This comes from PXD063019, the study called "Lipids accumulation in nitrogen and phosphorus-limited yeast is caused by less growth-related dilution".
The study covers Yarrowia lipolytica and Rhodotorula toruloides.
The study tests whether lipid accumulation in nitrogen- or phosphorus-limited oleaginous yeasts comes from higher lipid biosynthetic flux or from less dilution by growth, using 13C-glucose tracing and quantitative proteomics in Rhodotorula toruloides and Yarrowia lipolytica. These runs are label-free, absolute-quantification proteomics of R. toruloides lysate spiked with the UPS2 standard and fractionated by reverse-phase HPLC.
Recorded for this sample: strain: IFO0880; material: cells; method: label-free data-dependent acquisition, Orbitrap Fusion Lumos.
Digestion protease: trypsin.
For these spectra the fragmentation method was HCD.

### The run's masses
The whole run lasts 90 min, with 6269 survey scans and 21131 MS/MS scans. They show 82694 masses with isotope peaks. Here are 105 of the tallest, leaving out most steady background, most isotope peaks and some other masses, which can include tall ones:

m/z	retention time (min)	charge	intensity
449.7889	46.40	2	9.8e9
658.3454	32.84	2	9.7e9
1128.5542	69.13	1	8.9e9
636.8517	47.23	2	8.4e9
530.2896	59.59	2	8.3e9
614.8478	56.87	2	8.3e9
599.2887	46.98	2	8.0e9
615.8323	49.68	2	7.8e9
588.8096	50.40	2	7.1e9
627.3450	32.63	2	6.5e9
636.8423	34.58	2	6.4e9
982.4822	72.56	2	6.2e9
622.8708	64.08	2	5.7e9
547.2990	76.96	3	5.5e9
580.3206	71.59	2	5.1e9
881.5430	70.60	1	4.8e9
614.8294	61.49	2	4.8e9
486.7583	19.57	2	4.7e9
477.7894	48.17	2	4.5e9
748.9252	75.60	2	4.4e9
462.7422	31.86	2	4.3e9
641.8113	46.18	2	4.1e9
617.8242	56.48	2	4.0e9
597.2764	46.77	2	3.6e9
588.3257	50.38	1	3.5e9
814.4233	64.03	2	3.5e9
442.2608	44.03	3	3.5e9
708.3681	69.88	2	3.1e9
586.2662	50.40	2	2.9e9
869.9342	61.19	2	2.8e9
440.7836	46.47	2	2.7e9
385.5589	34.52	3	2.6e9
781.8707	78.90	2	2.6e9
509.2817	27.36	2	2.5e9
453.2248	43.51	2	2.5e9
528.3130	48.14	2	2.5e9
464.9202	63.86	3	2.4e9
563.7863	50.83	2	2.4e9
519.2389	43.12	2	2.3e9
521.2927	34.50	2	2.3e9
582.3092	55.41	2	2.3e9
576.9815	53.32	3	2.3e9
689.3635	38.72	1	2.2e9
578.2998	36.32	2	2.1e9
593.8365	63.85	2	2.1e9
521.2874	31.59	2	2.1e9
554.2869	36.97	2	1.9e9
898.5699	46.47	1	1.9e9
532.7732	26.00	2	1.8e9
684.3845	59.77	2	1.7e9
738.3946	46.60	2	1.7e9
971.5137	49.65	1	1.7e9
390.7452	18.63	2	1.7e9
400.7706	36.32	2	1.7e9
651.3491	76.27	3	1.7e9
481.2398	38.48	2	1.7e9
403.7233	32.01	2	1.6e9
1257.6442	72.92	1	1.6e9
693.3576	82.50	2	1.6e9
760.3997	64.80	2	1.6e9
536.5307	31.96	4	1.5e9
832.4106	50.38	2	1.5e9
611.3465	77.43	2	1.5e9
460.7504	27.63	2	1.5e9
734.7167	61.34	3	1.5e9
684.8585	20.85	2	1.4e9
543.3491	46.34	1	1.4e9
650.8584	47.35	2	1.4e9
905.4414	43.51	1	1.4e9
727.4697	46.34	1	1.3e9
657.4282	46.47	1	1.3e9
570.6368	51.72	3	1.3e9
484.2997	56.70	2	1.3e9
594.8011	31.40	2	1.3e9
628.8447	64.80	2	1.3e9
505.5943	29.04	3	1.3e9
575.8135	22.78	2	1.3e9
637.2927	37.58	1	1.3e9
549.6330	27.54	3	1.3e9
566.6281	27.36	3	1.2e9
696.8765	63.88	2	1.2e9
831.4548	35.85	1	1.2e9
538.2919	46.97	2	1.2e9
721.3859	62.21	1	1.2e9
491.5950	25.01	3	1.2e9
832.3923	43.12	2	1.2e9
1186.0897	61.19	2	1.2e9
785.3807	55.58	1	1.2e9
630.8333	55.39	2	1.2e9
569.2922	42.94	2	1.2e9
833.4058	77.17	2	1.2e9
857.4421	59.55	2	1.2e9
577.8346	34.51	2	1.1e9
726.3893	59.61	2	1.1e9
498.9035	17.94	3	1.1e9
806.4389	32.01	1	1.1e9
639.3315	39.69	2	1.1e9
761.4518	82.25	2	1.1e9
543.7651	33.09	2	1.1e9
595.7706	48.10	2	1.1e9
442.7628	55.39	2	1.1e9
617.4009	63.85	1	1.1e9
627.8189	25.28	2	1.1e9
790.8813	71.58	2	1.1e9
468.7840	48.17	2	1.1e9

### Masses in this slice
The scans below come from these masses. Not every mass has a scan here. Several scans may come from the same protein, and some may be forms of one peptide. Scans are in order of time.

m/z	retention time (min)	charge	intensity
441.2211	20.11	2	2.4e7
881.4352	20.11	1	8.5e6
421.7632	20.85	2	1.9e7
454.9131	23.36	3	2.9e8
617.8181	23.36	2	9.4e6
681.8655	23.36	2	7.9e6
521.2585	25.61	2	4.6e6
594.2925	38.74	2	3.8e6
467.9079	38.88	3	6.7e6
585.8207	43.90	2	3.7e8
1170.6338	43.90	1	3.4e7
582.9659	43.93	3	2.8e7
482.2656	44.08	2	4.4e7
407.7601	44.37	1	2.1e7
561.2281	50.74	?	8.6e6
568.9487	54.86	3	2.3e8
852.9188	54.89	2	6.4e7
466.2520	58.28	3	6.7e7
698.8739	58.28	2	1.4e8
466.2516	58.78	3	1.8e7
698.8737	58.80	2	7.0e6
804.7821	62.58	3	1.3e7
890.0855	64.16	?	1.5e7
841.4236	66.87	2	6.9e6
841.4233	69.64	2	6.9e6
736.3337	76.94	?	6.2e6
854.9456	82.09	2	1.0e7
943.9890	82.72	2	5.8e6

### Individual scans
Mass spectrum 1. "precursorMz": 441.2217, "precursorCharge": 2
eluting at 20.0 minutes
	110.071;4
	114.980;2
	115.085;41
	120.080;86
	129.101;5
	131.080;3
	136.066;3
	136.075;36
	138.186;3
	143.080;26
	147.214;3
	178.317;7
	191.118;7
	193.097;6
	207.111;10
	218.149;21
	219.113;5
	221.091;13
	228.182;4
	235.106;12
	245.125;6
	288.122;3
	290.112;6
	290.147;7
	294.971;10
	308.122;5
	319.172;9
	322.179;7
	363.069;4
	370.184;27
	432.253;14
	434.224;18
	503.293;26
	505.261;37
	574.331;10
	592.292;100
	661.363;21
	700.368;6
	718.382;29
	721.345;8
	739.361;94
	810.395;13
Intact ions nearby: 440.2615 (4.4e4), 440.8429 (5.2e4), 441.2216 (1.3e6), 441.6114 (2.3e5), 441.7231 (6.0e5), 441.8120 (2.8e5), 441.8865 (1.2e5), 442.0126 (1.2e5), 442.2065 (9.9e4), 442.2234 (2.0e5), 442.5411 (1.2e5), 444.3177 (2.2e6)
Putative peptide: AAFSASEAK 99%
Marked peaks: y6 at 592.29, y7 at 739.36, imm. F at 120.08, a2 at 115.09, y5 at 505.26, y7(2+) at 370.18, b2 at 143.08, y2 at 218.15, y4 at 434.22, y8 at 810.40, FS internal at 235.11, FS-CO internal at 207.11, y7-H2O at 721.35, b3 at 290.15, AF-CO internal at 191.12, AF internal at 219.11, y1-H2O at 129.10
Probably co-isolated: YGSAAISGR [z=2] - b2 at 221.09, b3 at 308.12, y3 at 319.17, y4 at 432.25, y5 at 503.29, y6 at 574.33, y7 at 661.36, y8 at 718.38

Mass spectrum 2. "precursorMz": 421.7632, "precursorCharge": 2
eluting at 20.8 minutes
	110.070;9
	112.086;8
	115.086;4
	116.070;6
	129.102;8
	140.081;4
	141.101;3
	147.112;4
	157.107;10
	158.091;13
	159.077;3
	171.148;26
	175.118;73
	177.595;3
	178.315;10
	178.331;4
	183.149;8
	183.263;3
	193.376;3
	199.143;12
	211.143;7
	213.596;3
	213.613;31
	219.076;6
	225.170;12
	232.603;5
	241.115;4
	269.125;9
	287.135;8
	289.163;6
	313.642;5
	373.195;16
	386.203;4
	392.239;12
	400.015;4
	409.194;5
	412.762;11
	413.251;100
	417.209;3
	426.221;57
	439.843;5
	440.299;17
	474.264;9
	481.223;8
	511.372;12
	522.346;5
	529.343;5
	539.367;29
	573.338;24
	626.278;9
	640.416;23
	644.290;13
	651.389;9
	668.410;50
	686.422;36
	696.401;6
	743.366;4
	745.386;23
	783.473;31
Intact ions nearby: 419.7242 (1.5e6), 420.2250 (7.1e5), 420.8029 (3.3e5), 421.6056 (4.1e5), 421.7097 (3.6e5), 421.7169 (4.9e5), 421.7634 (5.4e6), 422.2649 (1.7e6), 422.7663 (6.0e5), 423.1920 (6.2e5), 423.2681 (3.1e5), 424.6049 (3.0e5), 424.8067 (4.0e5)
Putative peptide: RLVAVER 95%
Marked peaks: parent-NH3(2+) at 413.25, y1 at 175.12, b6 at 668.41, y6 at 686.42, b5 at 539.37, y5 at 573.34, a6 at 640.42, b4 at 440.30, y1-NH3 at 158.09, a5 at 511.37, parent-H2O(2+) at 412.76, y1-H2O at 157.11, y4 at 474.26, b6-NH3 at 651.39, y2-NH3 at 287.14, imm. R-NH3 at 112.09, b5-NH3 at 522.35, y3-NH3 at 386.20

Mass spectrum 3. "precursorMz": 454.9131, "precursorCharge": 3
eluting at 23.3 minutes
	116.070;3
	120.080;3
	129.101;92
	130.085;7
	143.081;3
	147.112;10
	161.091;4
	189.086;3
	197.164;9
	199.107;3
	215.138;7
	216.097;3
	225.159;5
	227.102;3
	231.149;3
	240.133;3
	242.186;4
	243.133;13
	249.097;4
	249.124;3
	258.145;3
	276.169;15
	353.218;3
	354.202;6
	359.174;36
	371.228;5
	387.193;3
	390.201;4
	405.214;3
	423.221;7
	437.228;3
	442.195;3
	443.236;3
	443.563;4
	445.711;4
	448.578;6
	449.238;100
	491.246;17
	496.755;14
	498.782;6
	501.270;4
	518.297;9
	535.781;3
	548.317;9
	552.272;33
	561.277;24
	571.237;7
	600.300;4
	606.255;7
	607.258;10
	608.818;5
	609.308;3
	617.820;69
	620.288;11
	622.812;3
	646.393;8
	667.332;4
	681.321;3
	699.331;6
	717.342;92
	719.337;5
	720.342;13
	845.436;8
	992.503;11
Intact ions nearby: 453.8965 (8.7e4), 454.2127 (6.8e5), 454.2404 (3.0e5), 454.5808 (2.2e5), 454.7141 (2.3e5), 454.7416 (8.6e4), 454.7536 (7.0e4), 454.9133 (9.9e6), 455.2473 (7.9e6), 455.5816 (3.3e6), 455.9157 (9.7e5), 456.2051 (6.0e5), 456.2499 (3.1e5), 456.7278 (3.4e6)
Putative peptide: KLEFKPESQEK 99%
Marked peaks: parent-NH3(3+) at 449.24, y6 at 717.34, y1-H2O at 129.10, y10(2+) at 617.82, y6(2+) at 359.17, y9-H2O(2+) at 552.27, y9(2+) at 561.28, y4 at 491.25, FK internal at 276.17, y8(2+) at 496.76, LE internal at 243.13, y5 at 620.29, y8 at 992.50, y1 at 147.11, b4 at 518.30, b5 at 646.39, y7 at 845.44, LE-CO internal at 215.14, y1-NH3 at 130.09, y7(2+) at 423.22, PESQE internal at 571.24, b3-NH3 at 354.20, y6-H2O at 699.33, b3 at 371.23, b2-NH3 at 225.16, b10(2+) at 608.82, b2 at 242.19, b4-NH3 at 501.27, LEF internal at 390.20, b10-NH3(2+) at 600.30, PE internal at 227.10, y2-H2O at 258.15, y10-NH3(2+) at 609.31, b3-H2O at 353.22, imm. F at 120.08, b9-NH3(2+) at 535.78, PESQ internal at 442.20, SQ internal at 216.10, EFK internal at 405.21, PE-CO internal at 199.11

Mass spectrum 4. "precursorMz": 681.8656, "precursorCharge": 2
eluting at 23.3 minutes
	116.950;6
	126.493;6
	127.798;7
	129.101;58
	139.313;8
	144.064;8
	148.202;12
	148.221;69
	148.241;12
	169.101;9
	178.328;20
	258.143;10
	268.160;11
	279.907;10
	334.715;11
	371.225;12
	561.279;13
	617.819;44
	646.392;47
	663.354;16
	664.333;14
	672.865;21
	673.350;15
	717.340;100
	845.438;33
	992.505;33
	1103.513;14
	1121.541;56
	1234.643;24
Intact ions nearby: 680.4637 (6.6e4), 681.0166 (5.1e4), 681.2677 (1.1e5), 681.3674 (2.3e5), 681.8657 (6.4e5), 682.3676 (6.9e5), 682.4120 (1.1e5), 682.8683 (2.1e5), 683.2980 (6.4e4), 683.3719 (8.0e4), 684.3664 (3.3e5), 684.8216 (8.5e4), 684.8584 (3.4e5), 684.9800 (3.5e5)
The same neutral mass as scan 3, at another charge and at about the same time. The peaks in common include scan 3's b3, b5, y6, y7, y8, y9(2+) and y10(2+).
Putative peptide: KLEFKPESQEK 99%
Marked peaks: y6 at 717.34, y1-H2O at 129.10, y9 at 1121.54, b5 at 646.39, y10(2+) at 617.82, y7 at 845.44, y8 at 992.51, y10 at 1234.64, parent-H2O(2+) at 672.87, parent-NH3(2+) at 673.35, y9(2+) at 561.28, b3 at 371.23, y2-H2O at 258.14

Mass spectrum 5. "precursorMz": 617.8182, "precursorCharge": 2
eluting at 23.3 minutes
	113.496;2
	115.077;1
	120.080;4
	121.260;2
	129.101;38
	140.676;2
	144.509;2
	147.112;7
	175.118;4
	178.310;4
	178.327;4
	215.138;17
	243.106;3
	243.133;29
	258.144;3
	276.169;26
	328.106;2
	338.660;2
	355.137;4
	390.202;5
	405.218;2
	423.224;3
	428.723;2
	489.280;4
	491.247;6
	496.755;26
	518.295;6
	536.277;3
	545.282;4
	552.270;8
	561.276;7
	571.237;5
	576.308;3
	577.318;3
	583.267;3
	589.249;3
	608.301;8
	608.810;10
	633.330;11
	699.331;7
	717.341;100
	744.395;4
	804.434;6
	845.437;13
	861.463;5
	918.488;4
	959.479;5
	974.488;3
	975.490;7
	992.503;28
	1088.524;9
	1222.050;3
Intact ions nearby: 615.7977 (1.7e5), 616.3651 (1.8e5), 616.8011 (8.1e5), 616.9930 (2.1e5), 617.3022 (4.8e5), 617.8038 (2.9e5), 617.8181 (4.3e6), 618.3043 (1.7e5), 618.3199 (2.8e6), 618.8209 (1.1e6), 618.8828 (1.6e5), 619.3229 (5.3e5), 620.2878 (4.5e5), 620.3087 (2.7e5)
Against scan 4, the neutral mass is about 128.09 Da lighter. Recurring here: scan 4's y6, y7, y8 and y9(2+). Moved by the same mass: scan 4's b3 to 243.13 (b2 here), b5 to 518.30 (b4 here).
Putative peptide: LEFKPESQEK 99%
Marked peaks: y6 at 717.34, y1-H2O at 129.10, b2 at 243.13, y8 at 992.50, FK internal at 276.17, y8(2+) at 496.76, a2 at 215.14, y7 at 845.44, parent-H2O(2+) at 608.81, b9 at 1088.52, y9-H2O(2+) at 552.27, y9(2+) at 561.28, y8-NH3 at 975.49, y6-H2O at 699.33, y1 at 147.11, b4 at 518.30, y4 at 491.25, b8 at 959.48, PESQE internal at 571.24, b3 at 390.20, imm. F at 120.08, b6 at 744.40, y7(2+) at 423.22, y2-H2O at 258.14, y8-H2O at 974.49

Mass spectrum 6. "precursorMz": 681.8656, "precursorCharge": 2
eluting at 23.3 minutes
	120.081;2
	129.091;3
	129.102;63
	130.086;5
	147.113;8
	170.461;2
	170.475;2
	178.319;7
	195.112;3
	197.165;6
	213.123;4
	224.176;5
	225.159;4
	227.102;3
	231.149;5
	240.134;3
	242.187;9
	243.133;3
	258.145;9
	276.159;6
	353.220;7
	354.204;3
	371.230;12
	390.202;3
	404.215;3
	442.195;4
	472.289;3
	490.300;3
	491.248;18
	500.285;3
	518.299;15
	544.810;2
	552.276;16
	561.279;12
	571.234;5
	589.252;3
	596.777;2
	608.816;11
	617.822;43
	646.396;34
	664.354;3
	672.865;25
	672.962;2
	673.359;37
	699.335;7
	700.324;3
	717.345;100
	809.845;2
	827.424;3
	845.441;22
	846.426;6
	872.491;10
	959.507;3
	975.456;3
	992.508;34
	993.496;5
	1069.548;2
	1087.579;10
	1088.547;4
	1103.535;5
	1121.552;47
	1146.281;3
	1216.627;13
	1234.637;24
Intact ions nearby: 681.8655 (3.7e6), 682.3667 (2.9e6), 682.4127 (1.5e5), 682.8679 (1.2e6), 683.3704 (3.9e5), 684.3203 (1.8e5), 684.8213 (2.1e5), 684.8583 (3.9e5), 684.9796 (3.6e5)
The same precursor as scan 4 and at about the same time. Recurring here: that scan's b5, y6, y7, y8, y9, y9(2+), y10 and y10(2+).
Putative peptide: KLEFKPESQEK 99%
Marked peaks: y6 at 717.35, y1-H2O at 129.10, y9 at 1121.55, y10(2+) at 617.82, parent-NH3(2+) at 673.36, y8 at 992.51, b5 at 646.40, parent-H2O(2+) at 672.87, y10 at 1234.64, y7 at 845.44, y4 at 491.25, y9-H2O(2+) at 552.28, b4 at 518.30, b10 at 1216.63, b3 at 371.23, y9(2+) at 561.28, b10(2+) at 608.82, b7 at 872.49, b9 at 1087.58, b2 at 242.19, y2-H2O at 258.15, y1 at 147.11, b3-H2O at 353.22, y6-H2O at 699.34, y2 at 276.16, b2-H2O at 224.18, y1-NH3 at 130.09, PESQE internal at 571.23, y9-H2O at 1103.54, b2-NH3 at 225.16, PESQ internal at 442.20, LEF internal at 390.20, y7-H2O at 827.42, b3-NH3 at 354.20, LE internal at 243.13, y6-NH3 at 700.32, PE internal at 227.10, b4-H2O at 500.29, y3 at 404.22, imm. F at 120.08

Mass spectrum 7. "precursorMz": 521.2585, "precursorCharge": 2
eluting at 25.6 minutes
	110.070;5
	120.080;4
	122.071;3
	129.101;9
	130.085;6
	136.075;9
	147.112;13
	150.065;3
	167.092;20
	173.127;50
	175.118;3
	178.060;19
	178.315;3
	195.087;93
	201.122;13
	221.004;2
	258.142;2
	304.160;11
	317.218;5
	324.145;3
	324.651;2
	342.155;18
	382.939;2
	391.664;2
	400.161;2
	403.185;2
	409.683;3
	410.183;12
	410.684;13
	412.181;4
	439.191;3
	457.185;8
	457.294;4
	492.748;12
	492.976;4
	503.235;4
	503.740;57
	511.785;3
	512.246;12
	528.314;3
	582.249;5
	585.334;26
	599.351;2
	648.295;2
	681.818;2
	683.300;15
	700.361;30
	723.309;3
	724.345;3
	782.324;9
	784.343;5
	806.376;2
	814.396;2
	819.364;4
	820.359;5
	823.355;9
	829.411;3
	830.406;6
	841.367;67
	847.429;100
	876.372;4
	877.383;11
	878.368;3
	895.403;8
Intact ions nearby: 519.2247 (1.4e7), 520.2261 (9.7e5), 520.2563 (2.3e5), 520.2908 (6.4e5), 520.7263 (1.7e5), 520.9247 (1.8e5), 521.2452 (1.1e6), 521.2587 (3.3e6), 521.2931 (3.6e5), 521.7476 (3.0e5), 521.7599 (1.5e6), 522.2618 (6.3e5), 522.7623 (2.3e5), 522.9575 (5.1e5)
Putative peptide: GHFDGPNGLK 99%
Marked peaks: y8 at 847.43, b2 at 195.09, y7 at 700.36, y6 at 585.33, a2 at 167.09, b3 at 342.16, y1 at 147.11, y9(2+) at 492.75, b8 at 782.32, y1-H2O at 129.10, b9 at 895.40, b4 at 457.19, y8-NH3 at 830.41, y1-NH3 at 130.09, imm. H at 110.07, y3 at 317.22, imm. F at 120.08, y8-H2O at 829.41, y5 at 528.31, b3-H2O at 324.15, HFD internal at 400.16, b8(2+) at 391.66

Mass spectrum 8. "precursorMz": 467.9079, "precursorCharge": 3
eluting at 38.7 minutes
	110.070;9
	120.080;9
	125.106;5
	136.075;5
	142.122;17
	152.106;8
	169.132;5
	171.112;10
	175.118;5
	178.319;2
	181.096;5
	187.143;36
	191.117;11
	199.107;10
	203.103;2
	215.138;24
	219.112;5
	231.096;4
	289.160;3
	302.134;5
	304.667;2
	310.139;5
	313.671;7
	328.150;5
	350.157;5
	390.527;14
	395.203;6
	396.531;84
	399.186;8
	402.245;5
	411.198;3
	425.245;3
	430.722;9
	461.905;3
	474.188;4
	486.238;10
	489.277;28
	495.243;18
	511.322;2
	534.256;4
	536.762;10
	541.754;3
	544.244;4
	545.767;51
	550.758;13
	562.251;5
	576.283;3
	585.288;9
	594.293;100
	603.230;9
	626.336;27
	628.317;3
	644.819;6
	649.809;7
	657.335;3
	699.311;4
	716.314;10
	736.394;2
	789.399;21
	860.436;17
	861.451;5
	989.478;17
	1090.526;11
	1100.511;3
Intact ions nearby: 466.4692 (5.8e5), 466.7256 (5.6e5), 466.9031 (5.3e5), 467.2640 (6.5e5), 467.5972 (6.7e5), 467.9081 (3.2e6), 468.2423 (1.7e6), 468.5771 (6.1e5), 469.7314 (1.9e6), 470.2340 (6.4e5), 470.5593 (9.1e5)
Putative peptide: LTPTEAYHSLNR 99%
Marked peaks: y10(2+) at 594.29, y10(3+) at 396.53, y9(2+) at 545.77, a2 at 187.14, y4 at 489.28, y5 at 626.34, b2 at 215.14, y6 at 789.40, y8(2+) at 495.24, y8 at 989.48, y7 at 860.44, y9 at 1090.53, TP-CO internal at 171.11, y9-H2O(2+) at 536.76, y8-H2O(2+) at 486.24, TP internal at 199.11, imm. H at 110.07, y7(2+) at 430.72, y10-H2O(2+) at 585.29, PTEA internal at 399.19, y5(2+) at 313.67, y6(2+) at 395.20, y11(2+) at 644.82, PTE internal at 328.15, TEA internal at 302.13, PTE-H2O internal at 310.14, y1 at 175.12, imm. Y at 136.08, TP-H2O internal at 181.10, y3 at 402.25, PTEAY internal at 562.25, TE internal at 231.10, PTEAYH internal at 699.31, parent-H2O(3+) at 461.91, y2 at 289.16, y5-H2O(2+) at 304.67, TE-CO internal at 203.10

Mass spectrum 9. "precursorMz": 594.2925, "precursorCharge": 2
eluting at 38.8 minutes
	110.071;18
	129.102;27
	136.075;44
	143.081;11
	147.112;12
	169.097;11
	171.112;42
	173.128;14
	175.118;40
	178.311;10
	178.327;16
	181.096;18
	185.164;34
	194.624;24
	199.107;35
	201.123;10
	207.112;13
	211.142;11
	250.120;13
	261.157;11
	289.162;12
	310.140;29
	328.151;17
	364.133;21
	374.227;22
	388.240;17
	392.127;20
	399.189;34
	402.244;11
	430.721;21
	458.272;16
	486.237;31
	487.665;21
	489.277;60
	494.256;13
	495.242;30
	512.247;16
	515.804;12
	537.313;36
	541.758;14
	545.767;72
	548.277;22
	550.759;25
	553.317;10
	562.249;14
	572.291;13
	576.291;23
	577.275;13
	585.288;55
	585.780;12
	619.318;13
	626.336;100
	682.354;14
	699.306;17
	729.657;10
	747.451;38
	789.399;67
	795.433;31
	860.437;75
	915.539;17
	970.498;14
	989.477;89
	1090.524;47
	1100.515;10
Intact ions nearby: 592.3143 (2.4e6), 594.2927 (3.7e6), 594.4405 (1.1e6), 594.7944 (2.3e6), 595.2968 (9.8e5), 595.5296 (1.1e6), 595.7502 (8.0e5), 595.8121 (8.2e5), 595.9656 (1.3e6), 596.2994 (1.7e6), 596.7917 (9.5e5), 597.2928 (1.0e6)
Compared with scan 8, this peptide measures about 214.13 Da lighter. Shared peaks include that scan's y5, y6, y7, y7(2+), y8, y8(2+), y9 and y9(2+).
Putative peptide: PTEAYHSLNR 99%
Marked peaks: y5 at 626.34, y8 at 989.48, y7 at 860.44, y9(2+) at 545.77, y6 at 789.40, y4 at 489.28, parent-H2O(2+) at 585.29, y9 at 1090.52, imm. Y at 136.08, a2 at 171.11, y1 at 175.12, b2 at 199.11, b4 at 399.19, y8-H2O(2+) at 486.24, y8(2+) at 495.24, b3-H2O at 310.14, y7(2+) at 430.72, imm. H at 110.07, b2-H2O at 181.10, b6 at 699.31, b3 at 328.15, SL-CO internal at 173.13, b5 at 562.25, y2 at 289.16, parent-NH3(2+) at 585.78, y3 at 402.24, SL internal at 201.12

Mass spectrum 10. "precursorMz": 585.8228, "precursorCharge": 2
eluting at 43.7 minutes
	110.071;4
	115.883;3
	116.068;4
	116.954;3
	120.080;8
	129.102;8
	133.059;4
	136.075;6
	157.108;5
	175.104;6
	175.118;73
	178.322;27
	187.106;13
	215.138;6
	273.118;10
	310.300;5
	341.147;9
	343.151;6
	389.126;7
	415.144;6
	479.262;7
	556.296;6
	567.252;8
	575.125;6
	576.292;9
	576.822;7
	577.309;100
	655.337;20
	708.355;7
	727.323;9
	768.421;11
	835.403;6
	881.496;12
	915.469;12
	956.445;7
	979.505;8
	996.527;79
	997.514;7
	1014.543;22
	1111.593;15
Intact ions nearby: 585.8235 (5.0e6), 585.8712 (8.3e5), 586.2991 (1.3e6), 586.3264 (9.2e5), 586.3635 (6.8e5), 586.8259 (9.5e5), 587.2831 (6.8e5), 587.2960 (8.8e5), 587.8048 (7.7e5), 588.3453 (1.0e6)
Putative peptide: RVGPNMLLDR 95%
Marked peaks: parent-NH3(2+) at 577.31, b9 at 996.53, y1 at 175.12, y9 at 1014.54, b6 at 655.34, b8 at 881.50, y8 at 915.47, b7 at 768.42, y2-NH3 at 273.12, b9-NH3 at 979.51, y9-NH3 at 997.51, parent-H2O(2+) at 576.82, y1-H2O at 157.11

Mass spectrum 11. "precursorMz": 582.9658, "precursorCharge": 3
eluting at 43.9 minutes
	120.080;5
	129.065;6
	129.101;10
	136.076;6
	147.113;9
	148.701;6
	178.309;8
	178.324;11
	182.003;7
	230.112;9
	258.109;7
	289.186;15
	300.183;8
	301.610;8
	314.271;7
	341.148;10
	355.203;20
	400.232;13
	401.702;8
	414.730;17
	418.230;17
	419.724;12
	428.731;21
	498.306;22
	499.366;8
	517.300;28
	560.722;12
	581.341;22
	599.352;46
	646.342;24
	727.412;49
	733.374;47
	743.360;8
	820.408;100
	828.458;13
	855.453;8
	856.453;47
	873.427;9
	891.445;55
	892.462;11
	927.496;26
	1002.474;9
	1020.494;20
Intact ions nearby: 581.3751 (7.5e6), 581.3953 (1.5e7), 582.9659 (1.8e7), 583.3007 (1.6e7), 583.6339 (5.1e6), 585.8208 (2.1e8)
Putative peptide: LRDLTQEASSEVEAAK 99%
Marked peaks: y8 at 820.41, y9 at 891.45, b6 at 727.41, b7 at 856.45, y7 at 733.37, b5 at 599.35, y5 at 517.30, b8 at 927.50, y6 at 646.34, b4 at 498.31, b5-H2O at 581.34, b7(2+) at 428.73, b6-H2O(2+) at 355.20, y10 at 1020.49, y4 at 418.23, y3 at 289.19, a7 at 828.46, b7-H2O(2+) at 419.72, y1-H2O at 129.10, y10-H2O at 1002.47, y9-H2O at 873.43, y1 at 147.11, TQ internal at 230.11, y8-H2O(2+) at 401.70, b5(2+) at 300.18, QE internal at 258.11

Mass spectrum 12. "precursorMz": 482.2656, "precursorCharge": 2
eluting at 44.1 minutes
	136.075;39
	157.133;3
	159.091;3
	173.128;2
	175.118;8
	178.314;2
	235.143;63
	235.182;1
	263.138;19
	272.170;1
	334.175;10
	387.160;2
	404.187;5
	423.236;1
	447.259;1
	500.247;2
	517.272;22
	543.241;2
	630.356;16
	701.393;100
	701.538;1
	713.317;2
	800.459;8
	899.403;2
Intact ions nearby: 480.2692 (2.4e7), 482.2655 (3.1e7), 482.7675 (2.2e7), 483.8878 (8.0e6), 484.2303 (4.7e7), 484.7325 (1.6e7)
Putative peptide: YVAILNDR 99%
Marked peaks: y6 at 701.39, a2 at 235.14, imm. Y at 136.08, y4 at 517.27, b2 at 263.14, y5 at 630.36, b3 at 334.18, y7 at 800.46, y1 at 175.12, y3 at 404.19, y3-NH3 at 387.16, y4-NH3 at 500.25, b4 at 447.26

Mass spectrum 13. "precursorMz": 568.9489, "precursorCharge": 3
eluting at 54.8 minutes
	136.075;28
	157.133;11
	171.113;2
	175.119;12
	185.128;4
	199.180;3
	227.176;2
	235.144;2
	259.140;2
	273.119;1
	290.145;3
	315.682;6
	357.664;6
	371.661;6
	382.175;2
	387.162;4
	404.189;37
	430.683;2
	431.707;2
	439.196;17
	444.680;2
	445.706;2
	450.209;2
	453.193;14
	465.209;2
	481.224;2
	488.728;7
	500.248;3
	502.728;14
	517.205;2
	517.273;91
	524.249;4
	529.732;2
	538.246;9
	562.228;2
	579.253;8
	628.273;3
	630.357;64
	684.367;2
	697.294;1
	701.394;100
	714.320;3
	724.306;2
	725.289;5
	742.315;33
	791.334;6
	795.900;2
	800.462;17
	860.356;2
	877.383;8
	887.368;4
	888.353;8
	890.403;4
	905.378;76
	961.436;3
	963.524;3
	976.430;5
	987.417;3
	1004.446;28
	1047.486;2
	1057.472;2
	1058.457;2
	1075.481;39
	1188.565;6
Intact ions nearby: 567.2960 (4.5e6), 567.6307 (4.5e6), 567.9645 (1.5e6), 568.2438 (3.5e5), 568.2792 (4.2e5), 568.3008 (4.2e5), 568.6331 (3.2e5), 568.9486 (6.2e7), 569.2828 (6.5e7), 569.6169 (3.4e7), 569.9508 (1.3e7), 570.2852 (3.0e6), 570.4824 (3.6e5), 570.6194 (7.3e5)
Compared with scan 12, the neutral mass is about 741.31 Da heavier. Recurring here: scan 12's y1, y3, y4, y5, y6 and y7. Shifted by that mass: that scan's b2 to 1004.45 (b8 here), b3 to 1075.48 (b9 here), b4 to 1188.57 (b10 here).
Putative peptide: NPTHEYYVAILNDR 99%
Marked peaks: y6 at 701.39, y4 at 517.27, b7 at 905.38, y5 at 630.36, b9 at 1075.48, y3 at 404.19, b6 at 742.32, imm. Y at 136.08, b8 at 1004.45, y7 at 800.46, b8(2+) at 502.73, b7(2+) at 453.19, y1 at 175.12, AI-CO internal at 157.13, b9(2+) at 538.25, b5 at 579.25, a7 at 877.38, b7-NH3 at 888.35, y5(2+) at 315.68, PTHEYY internal at 791.33, b6(2+) at 371.66, b10 at 1188.57, b6-NH3 at 725.29, y3-NH3 at 387.16, b7-H2O at 887.37, AI internal at 185.13, a6 at 714.32, b8-NH3 at 987.42, PTHEY internal at 628.27, y4-NH3 at 500.25, IL-CO internal at 199.18, y8 at 963.52, y2 at 290.15, b9-NH3 at 1058.46, b4 at 450.21, b6-H2O at 724.31, PTHE internal at 465.21, b7-NH3(2+) at 444.68, VA internal at 171.11, y6-NH3 at 684.37, b9-NH3(2+) at 529.73, y4(2+) at 259.14, b5-NH3 at 562.23, IL internal at 227.18, b9-H2O at 1057.47, a9 at 1047.49, y13(2+) at 795.90, y2-NH3 at 273.12

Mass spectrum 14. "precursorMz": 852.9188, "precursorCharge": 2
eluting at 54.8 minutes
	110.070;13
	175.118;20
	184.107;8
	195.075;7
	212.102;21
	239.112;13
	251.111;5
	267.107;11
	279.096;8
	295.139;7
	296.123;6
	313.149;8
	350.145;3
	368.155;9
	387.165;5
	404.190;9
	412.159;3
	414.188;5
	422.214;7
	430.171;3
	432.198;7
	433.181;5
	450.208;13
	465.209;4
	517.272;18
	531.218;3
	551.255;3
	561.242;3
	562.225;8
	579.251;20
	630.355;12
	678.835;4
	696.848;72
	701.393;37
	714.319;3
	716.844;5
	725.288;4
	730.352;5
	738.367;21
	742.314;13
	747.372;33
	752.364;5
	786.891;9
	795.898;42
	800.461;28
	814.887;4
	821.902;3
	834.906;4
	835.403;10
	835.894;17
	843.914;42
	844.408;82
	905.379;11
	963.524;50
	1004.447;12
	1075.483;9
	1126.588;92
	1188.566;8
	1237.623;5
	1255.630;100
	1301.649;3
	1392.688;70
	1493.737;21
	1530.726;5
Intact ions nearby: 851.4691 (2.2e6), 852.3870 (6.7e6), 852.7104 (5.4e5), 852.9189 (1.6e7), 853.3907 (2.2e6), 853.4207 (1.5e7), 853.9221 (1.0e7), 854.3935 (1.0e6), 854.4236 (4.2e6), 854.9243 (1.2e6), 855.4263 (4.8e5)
Same neutral mass as scan 13, in a different charge state and at about the same time. The peaks in common include scan 13's y1, y3, y4, y5, y6, y7, y8 and y13(2+).
Putative peptide: NPTHEYYVAILNDR 99%
Marked peaks: y10 at 1255.63, y9 at 1126.59, parent-NH3(2+) at 844.41, y11(2+) at 696.85, y11 at 1392.69, y8 at 963.52, y13(2+) at 795.90, parent-H2O(2+) at 843.91, y6 at 701.39, y12(2+) at 747.37, y7 at 800.46, b2 at 212.10, y12 at 1493.74, y12-H2O(2+) at 738.37, b5 at 579.25, y1 at 175.12, y4 at 517.27, b4 at 450.21, b6 at 742.31, imm. H at 110.07, TH internal at 239.11, y5 at 630.36, b8 at 1004.45, b7 at 905.38, HE internal at 267.11, b9 at 1075.48, y3 at 404.19, y13-H2O(2+) at 786.89, THE internal at 368.16, b10 at 1188.57, b5-NH3 at 562.23, a2 at 184.11, b3 at 313.15, b3-H2O at 295.14, b4-H2O at 432.20, a4 at 422.21, b2-NH3 at 195.08, b3-NH3 at 296.12, y10-H2O at 1237.62, b13 at 1530.73, y3-NH3 at 387.17, b4-NH3 at 433.18, b6-NH3 at 725.29, PTHE internal at 465.21, a5 at 551.26, HEY internal at 430.17, THE-H2O internal at 350.15, HEY-H2O internal at 412.16, b11 at 1301.65, a6 at 714.32, b5-H2O at 561.24, THEY internal at 531.22

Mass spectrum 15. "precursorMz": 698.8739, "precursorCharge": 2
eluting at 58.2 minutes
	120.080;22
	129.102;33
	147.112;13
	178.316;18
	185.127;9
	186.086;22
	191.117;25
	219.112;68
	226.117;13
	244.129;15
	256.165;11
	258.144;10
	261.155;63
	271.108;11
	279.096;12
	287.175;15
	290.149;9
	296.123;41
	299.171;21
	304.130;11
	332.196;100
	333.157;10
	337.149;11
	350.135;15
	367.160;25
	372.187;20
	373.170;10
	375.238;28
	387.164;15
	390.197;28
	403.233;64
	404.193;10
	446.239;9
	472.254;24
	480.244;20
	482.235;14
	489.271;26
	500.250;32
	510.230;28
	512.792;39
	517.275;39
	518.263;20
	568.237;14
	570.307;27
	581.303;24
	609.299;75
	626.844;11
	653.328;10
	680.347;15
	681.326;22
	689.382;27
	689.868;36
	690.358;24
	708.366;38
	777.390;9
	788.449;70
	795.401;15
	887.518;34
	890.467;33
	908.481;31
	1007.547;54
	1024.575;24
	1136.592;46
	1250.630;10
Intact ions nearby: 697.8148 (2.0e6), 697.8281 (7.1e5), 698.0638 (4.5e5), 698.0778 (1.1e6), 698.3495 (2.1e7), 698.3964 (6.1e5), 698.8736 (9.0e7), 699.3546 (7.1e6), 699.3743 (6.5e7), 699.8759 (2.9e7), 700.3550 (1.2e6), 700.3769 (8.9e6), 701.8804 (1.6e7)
Putative peptide: SGLN[Deamidated]HVVSLVENK 99%
Marked peaks: b6 at 609.30, y7 at 788.45, y2 at 261.16, b10 at 1007.55, b11 at 1136.59, y9(2+) at 512.79, b7 at 708.37, parent-H2O(2+) at 689.87, y8 at 887.52, b9-H2O at 890.47, y1-H2O at 129.10, b9 at 908.48, b5 at 510.23, y3 at 390.20, y6 at 689.38, y10(2+) at 570.31, y4 at 489.27, a6 at 581.30, y9 at 1024.58, parent-NH3(2+) at 690.36, y3-H2O at 372.19, b8 at 795.40, y2-NH3 at 244.13, a5 at 482.24, y1 at 147.11, y11(2+) at 626.84, b12 at 1250.63, b4 at 373.17, b3 at 258.14, b8-H2O at 777.39

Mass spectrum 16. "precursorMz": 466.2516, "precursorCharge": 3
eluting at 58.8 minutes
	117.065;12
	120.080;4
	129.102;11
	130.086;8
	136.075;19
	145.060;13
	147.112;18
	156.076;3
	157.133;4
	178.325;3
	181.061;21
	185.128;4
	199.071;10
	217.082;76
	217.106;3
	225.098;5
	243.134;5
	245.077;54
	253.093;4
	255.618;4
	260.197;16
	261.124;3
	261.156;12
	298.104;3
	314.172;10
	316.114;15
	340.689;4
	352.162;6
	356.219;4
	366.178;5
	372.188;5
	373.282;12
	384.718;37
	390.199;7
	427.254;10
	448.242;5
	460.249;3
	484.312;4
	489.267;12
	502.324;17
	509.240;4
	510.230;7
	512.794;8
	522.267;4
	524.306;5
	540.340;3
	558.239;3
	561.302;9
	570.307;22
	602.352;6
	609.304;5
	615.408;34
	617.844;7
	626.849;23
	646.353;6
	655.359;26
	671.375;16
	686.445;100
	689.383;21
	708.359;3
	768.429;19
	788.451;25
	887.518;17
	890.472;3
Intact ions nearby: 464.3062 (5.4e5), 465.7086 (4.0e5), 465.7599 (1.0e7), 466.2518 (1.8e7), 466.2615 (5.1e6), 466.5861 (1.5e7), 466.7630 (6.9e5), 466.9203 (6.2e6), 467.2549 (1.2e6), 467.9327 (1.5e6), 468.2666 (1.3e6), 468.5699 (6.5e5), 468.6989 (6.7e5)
The same neutral mass as scan 15, in a different charge state. The peaks in common include that scan's y3, y4, y6, y7, y8, y9(2+), y10(2+) and y11(2+).
Putative peptide: SGLN[Deamidated]HVVSLVENK 99%
Marked peaks: y12(2+) at 655.36, y7 at 788.45, y11(2+) at 626.85, y10(2+) at 570.31, y6 at 689.38, y1 at 147.11, y8 at 887.52, y6-H2O at 671.38, b2 at 145.06, a2 at 117.07, y4 at 489.27, y2 at 261.16, y1-H2O at 129.10, y10-H2O(2+) at 561.30, y1-NH3 at 130.09, y9(2+) at 512.79, b5 at 510.23, y11-H2O(2+) at 617.84, y3 at 390.20, y12-H2O(2+) at 646.35, N[Deamidated]HV internal at 352.16, y5 at 602.35, b6 at 609.30, y3-H2O at 372.19, LN[Deamidated]H internal at 366.18, b5(2+) at 255.62, parent-H2O(3+) at 460.25, b9-H2O at 890.47

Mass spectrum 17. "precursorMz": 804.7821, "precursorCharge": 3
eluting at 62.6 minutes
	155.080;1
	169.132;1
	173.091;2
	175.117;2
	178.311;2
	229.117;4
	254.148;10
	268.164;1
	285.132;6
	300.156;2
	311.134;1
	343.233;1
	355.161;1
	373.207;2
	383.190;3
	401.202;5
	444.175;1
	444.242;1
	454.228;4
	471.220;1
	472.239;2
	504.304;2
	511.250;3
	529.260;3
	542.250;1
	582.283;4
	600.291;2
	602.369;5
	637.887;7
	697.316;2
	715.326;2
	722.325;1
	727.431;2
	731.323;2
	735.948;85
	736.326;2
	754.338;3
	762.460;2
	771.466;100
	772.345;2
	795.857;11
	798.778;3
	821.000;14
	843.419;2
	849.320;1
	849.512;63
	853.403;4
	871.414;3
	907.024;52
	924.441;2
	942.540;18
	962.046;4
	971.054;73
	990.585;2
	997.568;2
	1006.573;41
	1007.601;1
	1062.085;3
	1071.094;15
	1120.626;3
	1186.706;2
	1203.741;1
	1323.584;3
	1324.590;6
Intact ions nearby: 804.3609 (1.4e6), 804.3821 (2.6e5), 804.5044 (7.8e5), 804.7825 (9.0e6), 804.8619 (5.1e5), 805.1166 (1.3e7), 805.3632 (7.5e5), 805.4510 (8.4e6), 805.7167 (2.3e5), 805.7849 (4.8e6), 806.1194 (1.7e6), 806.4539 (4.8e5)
Putative peptide: ATVEAGADGVAPVAPVPVAARPLGAR 99%
Marked peaks: y16(2+) at 771.47, y15(2+) at 735.95, y21(2+) at 971.05, y18(2+) at 849.51, y19(2+) at 907.02, y22(2+) at 1006.57, y20(2+) at 942.54, y23(2+) at 1071.09, y17(2+) at 821.00, b3-H2O at 254.15, y13(2+) at 637.89, b4 at 401.20, y12(2+) at 602.37, b5-H2O at 454.23, b10-H2O at 853.40, b7-H2O at 582.28, VE internal at 229.12, y21-H2O(2+) at 962.05, parent-H2O(3+) at 798.78, b6-H2O at 511.25, y24(2+) at 1120.63, y23-H2O(2+) at 1062.09, b9-H2O at 754.34, b4-H2O at 383.19, b10 at 871.41, b6 at 529.26, b7 at 600.29, b8 at 715.33, b8-H2O at 697.32, y10(2+) at 504.30, b2 at 173.09, y12-NH3 at 1186.71, b5 at 472.24, VEA internal at 300.16, y1 at 175.12, b11-H2O at 924.44, b9 at 772.35, a4 at 373.21, a10 at 843.42, y22-H2O(2+) at 997.57, y10-NH3 at 990.59, y15-NH3(2+) at 727.43, a5 at 444.24, y10 at 1007.60, VAP internal at 268.16, b2-H2O at 155.08

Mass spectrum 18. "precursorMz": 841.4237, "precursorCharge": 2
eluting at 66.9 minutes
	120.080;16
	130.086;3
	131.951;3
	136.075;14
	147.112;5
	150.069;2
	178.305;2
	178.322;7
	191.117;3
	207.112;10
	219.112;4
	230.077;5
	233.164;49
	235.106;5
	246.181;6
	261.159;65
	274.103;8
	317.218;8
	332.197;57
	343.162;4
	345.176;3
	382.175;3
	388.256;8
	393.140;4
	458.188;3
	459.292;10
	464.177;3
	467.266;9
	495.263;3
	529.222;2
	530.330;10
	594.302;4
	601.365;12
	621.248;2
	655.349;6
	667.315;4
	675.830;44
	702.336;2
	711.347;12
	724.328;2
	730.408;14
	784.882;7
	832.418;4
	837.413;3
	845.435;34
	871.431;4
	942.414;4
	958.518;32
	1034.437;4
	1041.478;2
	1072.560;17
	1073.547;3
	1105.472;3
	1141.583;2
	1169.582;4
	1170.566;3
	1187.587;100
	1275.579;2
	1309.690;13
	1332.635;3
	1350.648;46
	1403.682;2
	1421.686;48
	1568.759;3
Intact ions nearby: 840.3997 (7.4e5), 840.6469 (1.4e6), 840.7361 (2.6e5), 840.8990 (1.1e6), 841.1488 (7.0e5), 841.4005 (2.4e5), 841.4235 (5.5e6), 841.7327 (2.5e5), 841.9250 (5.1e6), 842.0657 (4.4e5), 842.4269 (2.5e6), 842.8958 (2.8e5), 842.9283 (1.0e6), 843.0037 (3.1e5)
Putative peptide: IFAYDNLDEAAAAAVK 99%
Marked peaks: y12 at 1187.59, b2 at 261.16, b3 at 332.20, a2 at 233.16, y14 at 1421.69, y13 at 1350.65, y13(2+) at 675.83, y9 at 845.44, y10 at 958.52, y11 at 1072.56, imm. F at 120.08, imm. Y at 136.08, y8 at 730.41, y7 at 601.37, y14(2+) at 711.35, AY-CO internal at 207.11, y5 at 459.29, y6 at 530.33, a4 at 467.27, y4 at 388.26, y3 at 317.22, y15(2+) at 784.88, y2 at 246.18, y1 at 147.11, DN internal at 230.08, AY internal at 235.11, FA internal at 219.11, parent-H2O(2+) at 832.42, y12(2+) at 594.30, y12-H2O at 1169.58, y13-NH3(2+) at 667.32, YDN internal at 393.14, DNL internal at 343.16, y15 at 1568.76, AYDN internal at 464.18, y12-NH3 at 1170.57, b4 at 495.26, y13-H2O at 1332.64, b7 at 837.41, DNLD internal at 458.19, FAY internal at 382.18, y1-NH3 at 130.09, FA-CO internal at 191.12, y14-H2O at 1403.68, b6 at 724.33, y14-H2O(2+) at 702.34

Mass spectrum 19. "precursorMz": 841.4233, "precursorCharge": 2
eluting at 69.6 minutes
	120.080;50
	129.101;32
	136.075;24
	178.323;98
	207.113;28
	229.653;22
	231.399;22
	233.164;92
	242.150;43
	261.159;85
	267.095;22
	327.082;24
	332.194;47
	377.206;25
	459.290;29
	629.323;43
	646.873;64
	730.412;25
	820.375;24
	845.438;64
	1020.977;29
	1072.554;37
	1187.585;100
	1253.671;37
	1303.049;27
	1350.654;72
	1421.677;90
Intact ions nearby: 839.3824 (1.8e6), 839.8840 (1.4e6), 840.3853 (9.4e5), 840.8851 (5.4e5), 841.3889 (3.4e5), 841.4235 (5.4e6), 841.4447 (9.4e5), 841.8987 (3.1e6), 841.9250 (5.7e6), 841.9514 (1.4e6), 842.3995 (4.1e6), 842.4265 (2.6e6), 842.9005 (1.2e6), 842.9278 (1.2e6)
The same precursor as scan 18, but 3 min later. The peaks in common include that scan's b3, y5, y8, y9, y11, y12, y13 and y14.
Putative peptide: IFAYDNLDEAAAAAVK 90%
Marked peaks: y12 at 1187.59, a2 at 233.16, y14 at 1421.68, b2 at 261.16, y13 at 1350.65, y9 at 845.44, imm. F at 120.08, b3 at 332.19, AAV internal at 242.15, y11 at 1072.55, y1-H2O at 129.10, y5 at 459.29, y8 at 730.41, b7-NH3 at 820.38, imm. Y at 136.08

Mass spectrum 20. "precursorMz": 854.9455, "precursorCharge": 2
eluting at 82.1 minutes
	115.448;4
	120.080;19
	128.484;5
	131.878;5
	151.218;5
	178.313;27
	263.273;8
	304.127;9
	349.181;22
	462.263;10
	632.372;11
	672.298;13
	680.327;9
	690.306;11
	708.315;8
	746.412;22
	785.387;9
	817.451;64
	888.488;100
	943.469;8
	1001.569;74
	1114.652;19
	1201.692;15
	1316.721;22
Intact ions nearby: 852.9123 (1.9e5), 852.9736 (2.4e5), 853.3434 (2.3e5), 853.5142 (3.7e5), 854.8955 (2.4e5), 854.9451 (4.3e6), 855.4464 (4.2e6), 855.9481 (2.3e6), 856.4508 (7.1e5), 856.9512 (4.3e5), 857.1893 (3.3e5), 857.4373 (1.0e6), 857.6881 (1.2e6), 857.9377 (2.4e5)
Putative peptide: SSFADSLLAANGIISSR 99%
Marked peaks: y9 at 888.49, y10 at 1001.57, y8 at 817.45, y7 at 746.41, y13 at 1316.72, y3 at 349.18, imm. F at 120.08, y11 at 1114.65, y12 at 1201.69, b7-H2O at 690.31, y6 at 632.37, y4 at 462.26, b3-H2O at 304.13, b7 at 708.32

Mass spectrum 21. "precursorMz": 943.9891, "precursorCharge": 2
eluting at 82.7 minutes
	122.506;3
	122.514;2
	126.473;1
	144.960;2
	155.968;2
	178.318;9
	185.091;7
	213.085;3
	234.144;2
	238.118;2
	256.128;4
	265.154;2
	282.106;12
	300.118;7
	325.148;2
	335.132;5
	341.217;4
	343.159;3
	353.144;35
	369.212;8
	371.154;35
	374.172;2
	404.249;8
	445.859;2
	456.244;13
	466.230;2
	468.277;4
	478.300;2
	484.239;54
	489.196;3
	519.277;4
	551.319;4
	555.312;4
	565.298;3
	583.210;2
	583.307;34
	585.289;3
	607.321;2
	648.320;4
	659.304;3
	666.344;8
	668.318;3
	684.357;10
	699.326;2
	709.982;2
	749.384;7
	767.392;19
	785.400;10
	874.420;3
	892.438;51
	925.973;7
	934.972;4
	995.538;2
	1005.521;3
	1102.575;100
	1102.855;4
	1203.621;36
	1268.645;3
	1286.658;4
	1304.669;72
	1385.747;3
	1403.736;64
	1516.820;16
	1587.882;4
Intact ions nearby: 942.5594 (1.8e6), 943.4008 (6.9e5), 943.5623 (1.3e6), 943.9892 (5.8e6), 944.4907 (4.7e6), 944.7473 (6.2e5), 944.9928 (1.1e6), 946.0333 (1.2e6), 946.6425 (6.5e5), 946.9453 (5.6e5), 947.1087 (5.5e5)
Putative peptide: DPSAIVTTPIPFEDGLSK 99%
Marked peaks: y10 at 1102.58, y12 at 1304.67, y13 at 1403.74, b5 at 484.24, y8 at 892.44, y11 at 1203.62, b4-H2O at 353.14, b4 at 371.15, b6 at 583.31, b8-H2O at 767.39, y14 at 1516.82, a5 at 456.24, b3-H2O at 282.11, b7 at 684.36, b8 at 785.40, PSAI internal at 369.21, b7-H2O at 666.34, y4 at 404.25, b3 at 300.12, a2 at 185.09, PSA internal at 256.13, PSAIV internal at 468.28, y5 at 519.28, y6 at 648.32, y12-H2O at 1286.66, a6 at 555.31, PFED internal at 489.20, PFEDGL internal at 659.30, b2 at 213.09, y9 at 1005.52, b6-H2O at 565.30, a4 at 343.16, y8-H2O at 874.42, b10 at 995.54, b5-H2O at 466.23, PFE internal at 374.17, y2 at 234.14, PSA-H2O internal at 238.12

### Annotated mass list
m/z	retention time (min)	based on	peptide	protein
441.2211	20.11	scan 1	AAFSASEAK	Succinate--CoA ligase [ADP-forming] subunit beta, mitochondrial (A0A0K3CFM7)
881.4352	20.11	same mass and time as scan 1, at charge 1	AAFSASEAK	Succinate--CoA ligase [ADP-forming] subunit beta, mitochondrial (A0A0K3CFM7)
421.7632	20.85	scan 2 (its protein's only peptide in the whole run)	RLVAVER	RHTO0S01e00408g1_1 (A0A061AD66) (rests on one peptide)
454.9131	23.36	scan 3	KLEFKPESQEK	Succinate--CoA ligase [ADP-forming] subunit beta, mitochondrial (A0A0K3CFM7)
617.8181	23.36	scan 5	LEFKPESQEK	Succinate--CoA ligase [ADP-forming] subunit beta, mitochondrial (A0A0K3CFM7)
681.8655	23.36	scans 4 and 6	KLEFKPESQEK	Succinate--CoA ligase [ADP-forming] subunit beta, mitochondrial (A0A0K3CFM7)
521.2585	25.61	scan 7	GHFDGPNGLK	Succinate--CoA ligase [ADP-forming] subunit beta, mitochondrial (A0A0K3CFM7)
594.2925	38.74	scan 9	PTEAYHSLNR	Ribosome assembly protein 1 (A0A2T0AHK1)
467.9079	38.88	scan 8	LTPTEAYHSLNR	Ribosome assembly protein 1 (A0A2T0AHK1)
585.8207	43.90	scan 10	RVGPNMLLDR	Ribosome assembly protein 1 (A0A2T0AHK1)
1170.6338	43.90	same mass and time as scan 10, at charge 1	RVGPNMLLDR	Ribosome assembly protein 1 (A0A2T0AHK1)
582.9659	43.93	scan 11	LRDLTQEASSEVEAAK	Succinate--CoA ligase [ADP-forming] subunit beta, mitochondrial (A0A0K3CFM7)
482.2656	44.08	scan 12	YVAILNDR	Succinate--CoA ligase [ADP-forming] subunit beta, mitochondrial (A0A0K3CFM7)
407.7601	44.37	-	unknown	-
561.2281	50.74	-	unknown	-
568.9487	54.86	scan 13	NPTHEYYVAILNDR	Succinate--CoA ligase [ADP-forming] subunit beta, mitochondrial (A0A0K3CFM7)
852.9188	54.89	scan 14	NPTHEYYVAILNDR	Succinate--CoA ligase [ADP-forming] subunit beta, mitochondrial (A0A0K3CFM7)
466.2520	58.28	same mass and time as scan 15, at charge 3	SGLN[Deamidated]HVVSLVENK	60S ribosomal protein L8 (A0A061B9L5)
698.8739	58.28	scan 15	SGLN[Deamidated]HVVSLVENK	60S ribosomal protein L8 (A0A061B9L5)
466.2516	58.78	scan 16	SGLN[Deamidated]HVVSLVENK	60S ribosomal protein L8 (A0A061B9L5)
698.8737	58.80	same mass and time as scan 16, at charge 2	SGLN[Deamidated]HVVSLVENK	60S ribosomal protein L8 (A0A061B9L5)
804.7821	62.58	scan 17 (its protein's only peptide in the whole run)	ATVEAGADGVAPVAPVPVAARPLGAR	BY PROTMAP: gi|647395273|emb|CDR36563.1| RHTO0S02e03840g1_1 [Rhodosporidium toruloides] (A0A0K3CI80) (rests on one peptide)
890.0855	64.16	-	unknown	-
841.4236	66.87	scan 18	IFAYDNLDEAAAAAVK	Succinate--CoA ligase [ADP-forming] subunit beta, mitochondrial (A0A0K3CFM7)
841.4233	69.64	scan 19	IFAYDNLDEAAAAAVK	Succinate--CoA ligase [ADP-forming] subunit beta, mitochondrial (A0A0K3CFM7)
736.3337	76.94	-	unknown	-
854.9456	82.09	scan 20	SSFADSLLAANGIISSR	Ribosome assembly protein 1 (A0A2T0AHK1)
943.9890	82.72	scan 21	DPSAIVTTPIPFEDGLSK	Succinate--CoA ligase [ADP-forming] subunit beta, mitochondrial (A0A0K3CFM7)

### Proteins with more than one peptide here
- Scans 1, 3, 4, 5, 6, 7, 11, 12, 13, 14, 18, 19 and 21: 9 peptides of Succinate--CoA ligase [ADP-forming] subunit beta, mitochondrial (FGENESH: predicted gene_8.240, A0A0K3CFM7). These scans cover residues 49-57, 82-91, 137-150, 174-191, 200-210, 266-281 and 402-417 of its 420 residues.
- Scans 8, 9, 10 and 20: 4 peptides of Ribosome assembly protein 1 (AAT19DRAFT_8556, A0A2T0AHK1). These scans cover residues 27-43, 161-172 and 824-833 of its 1134 residues.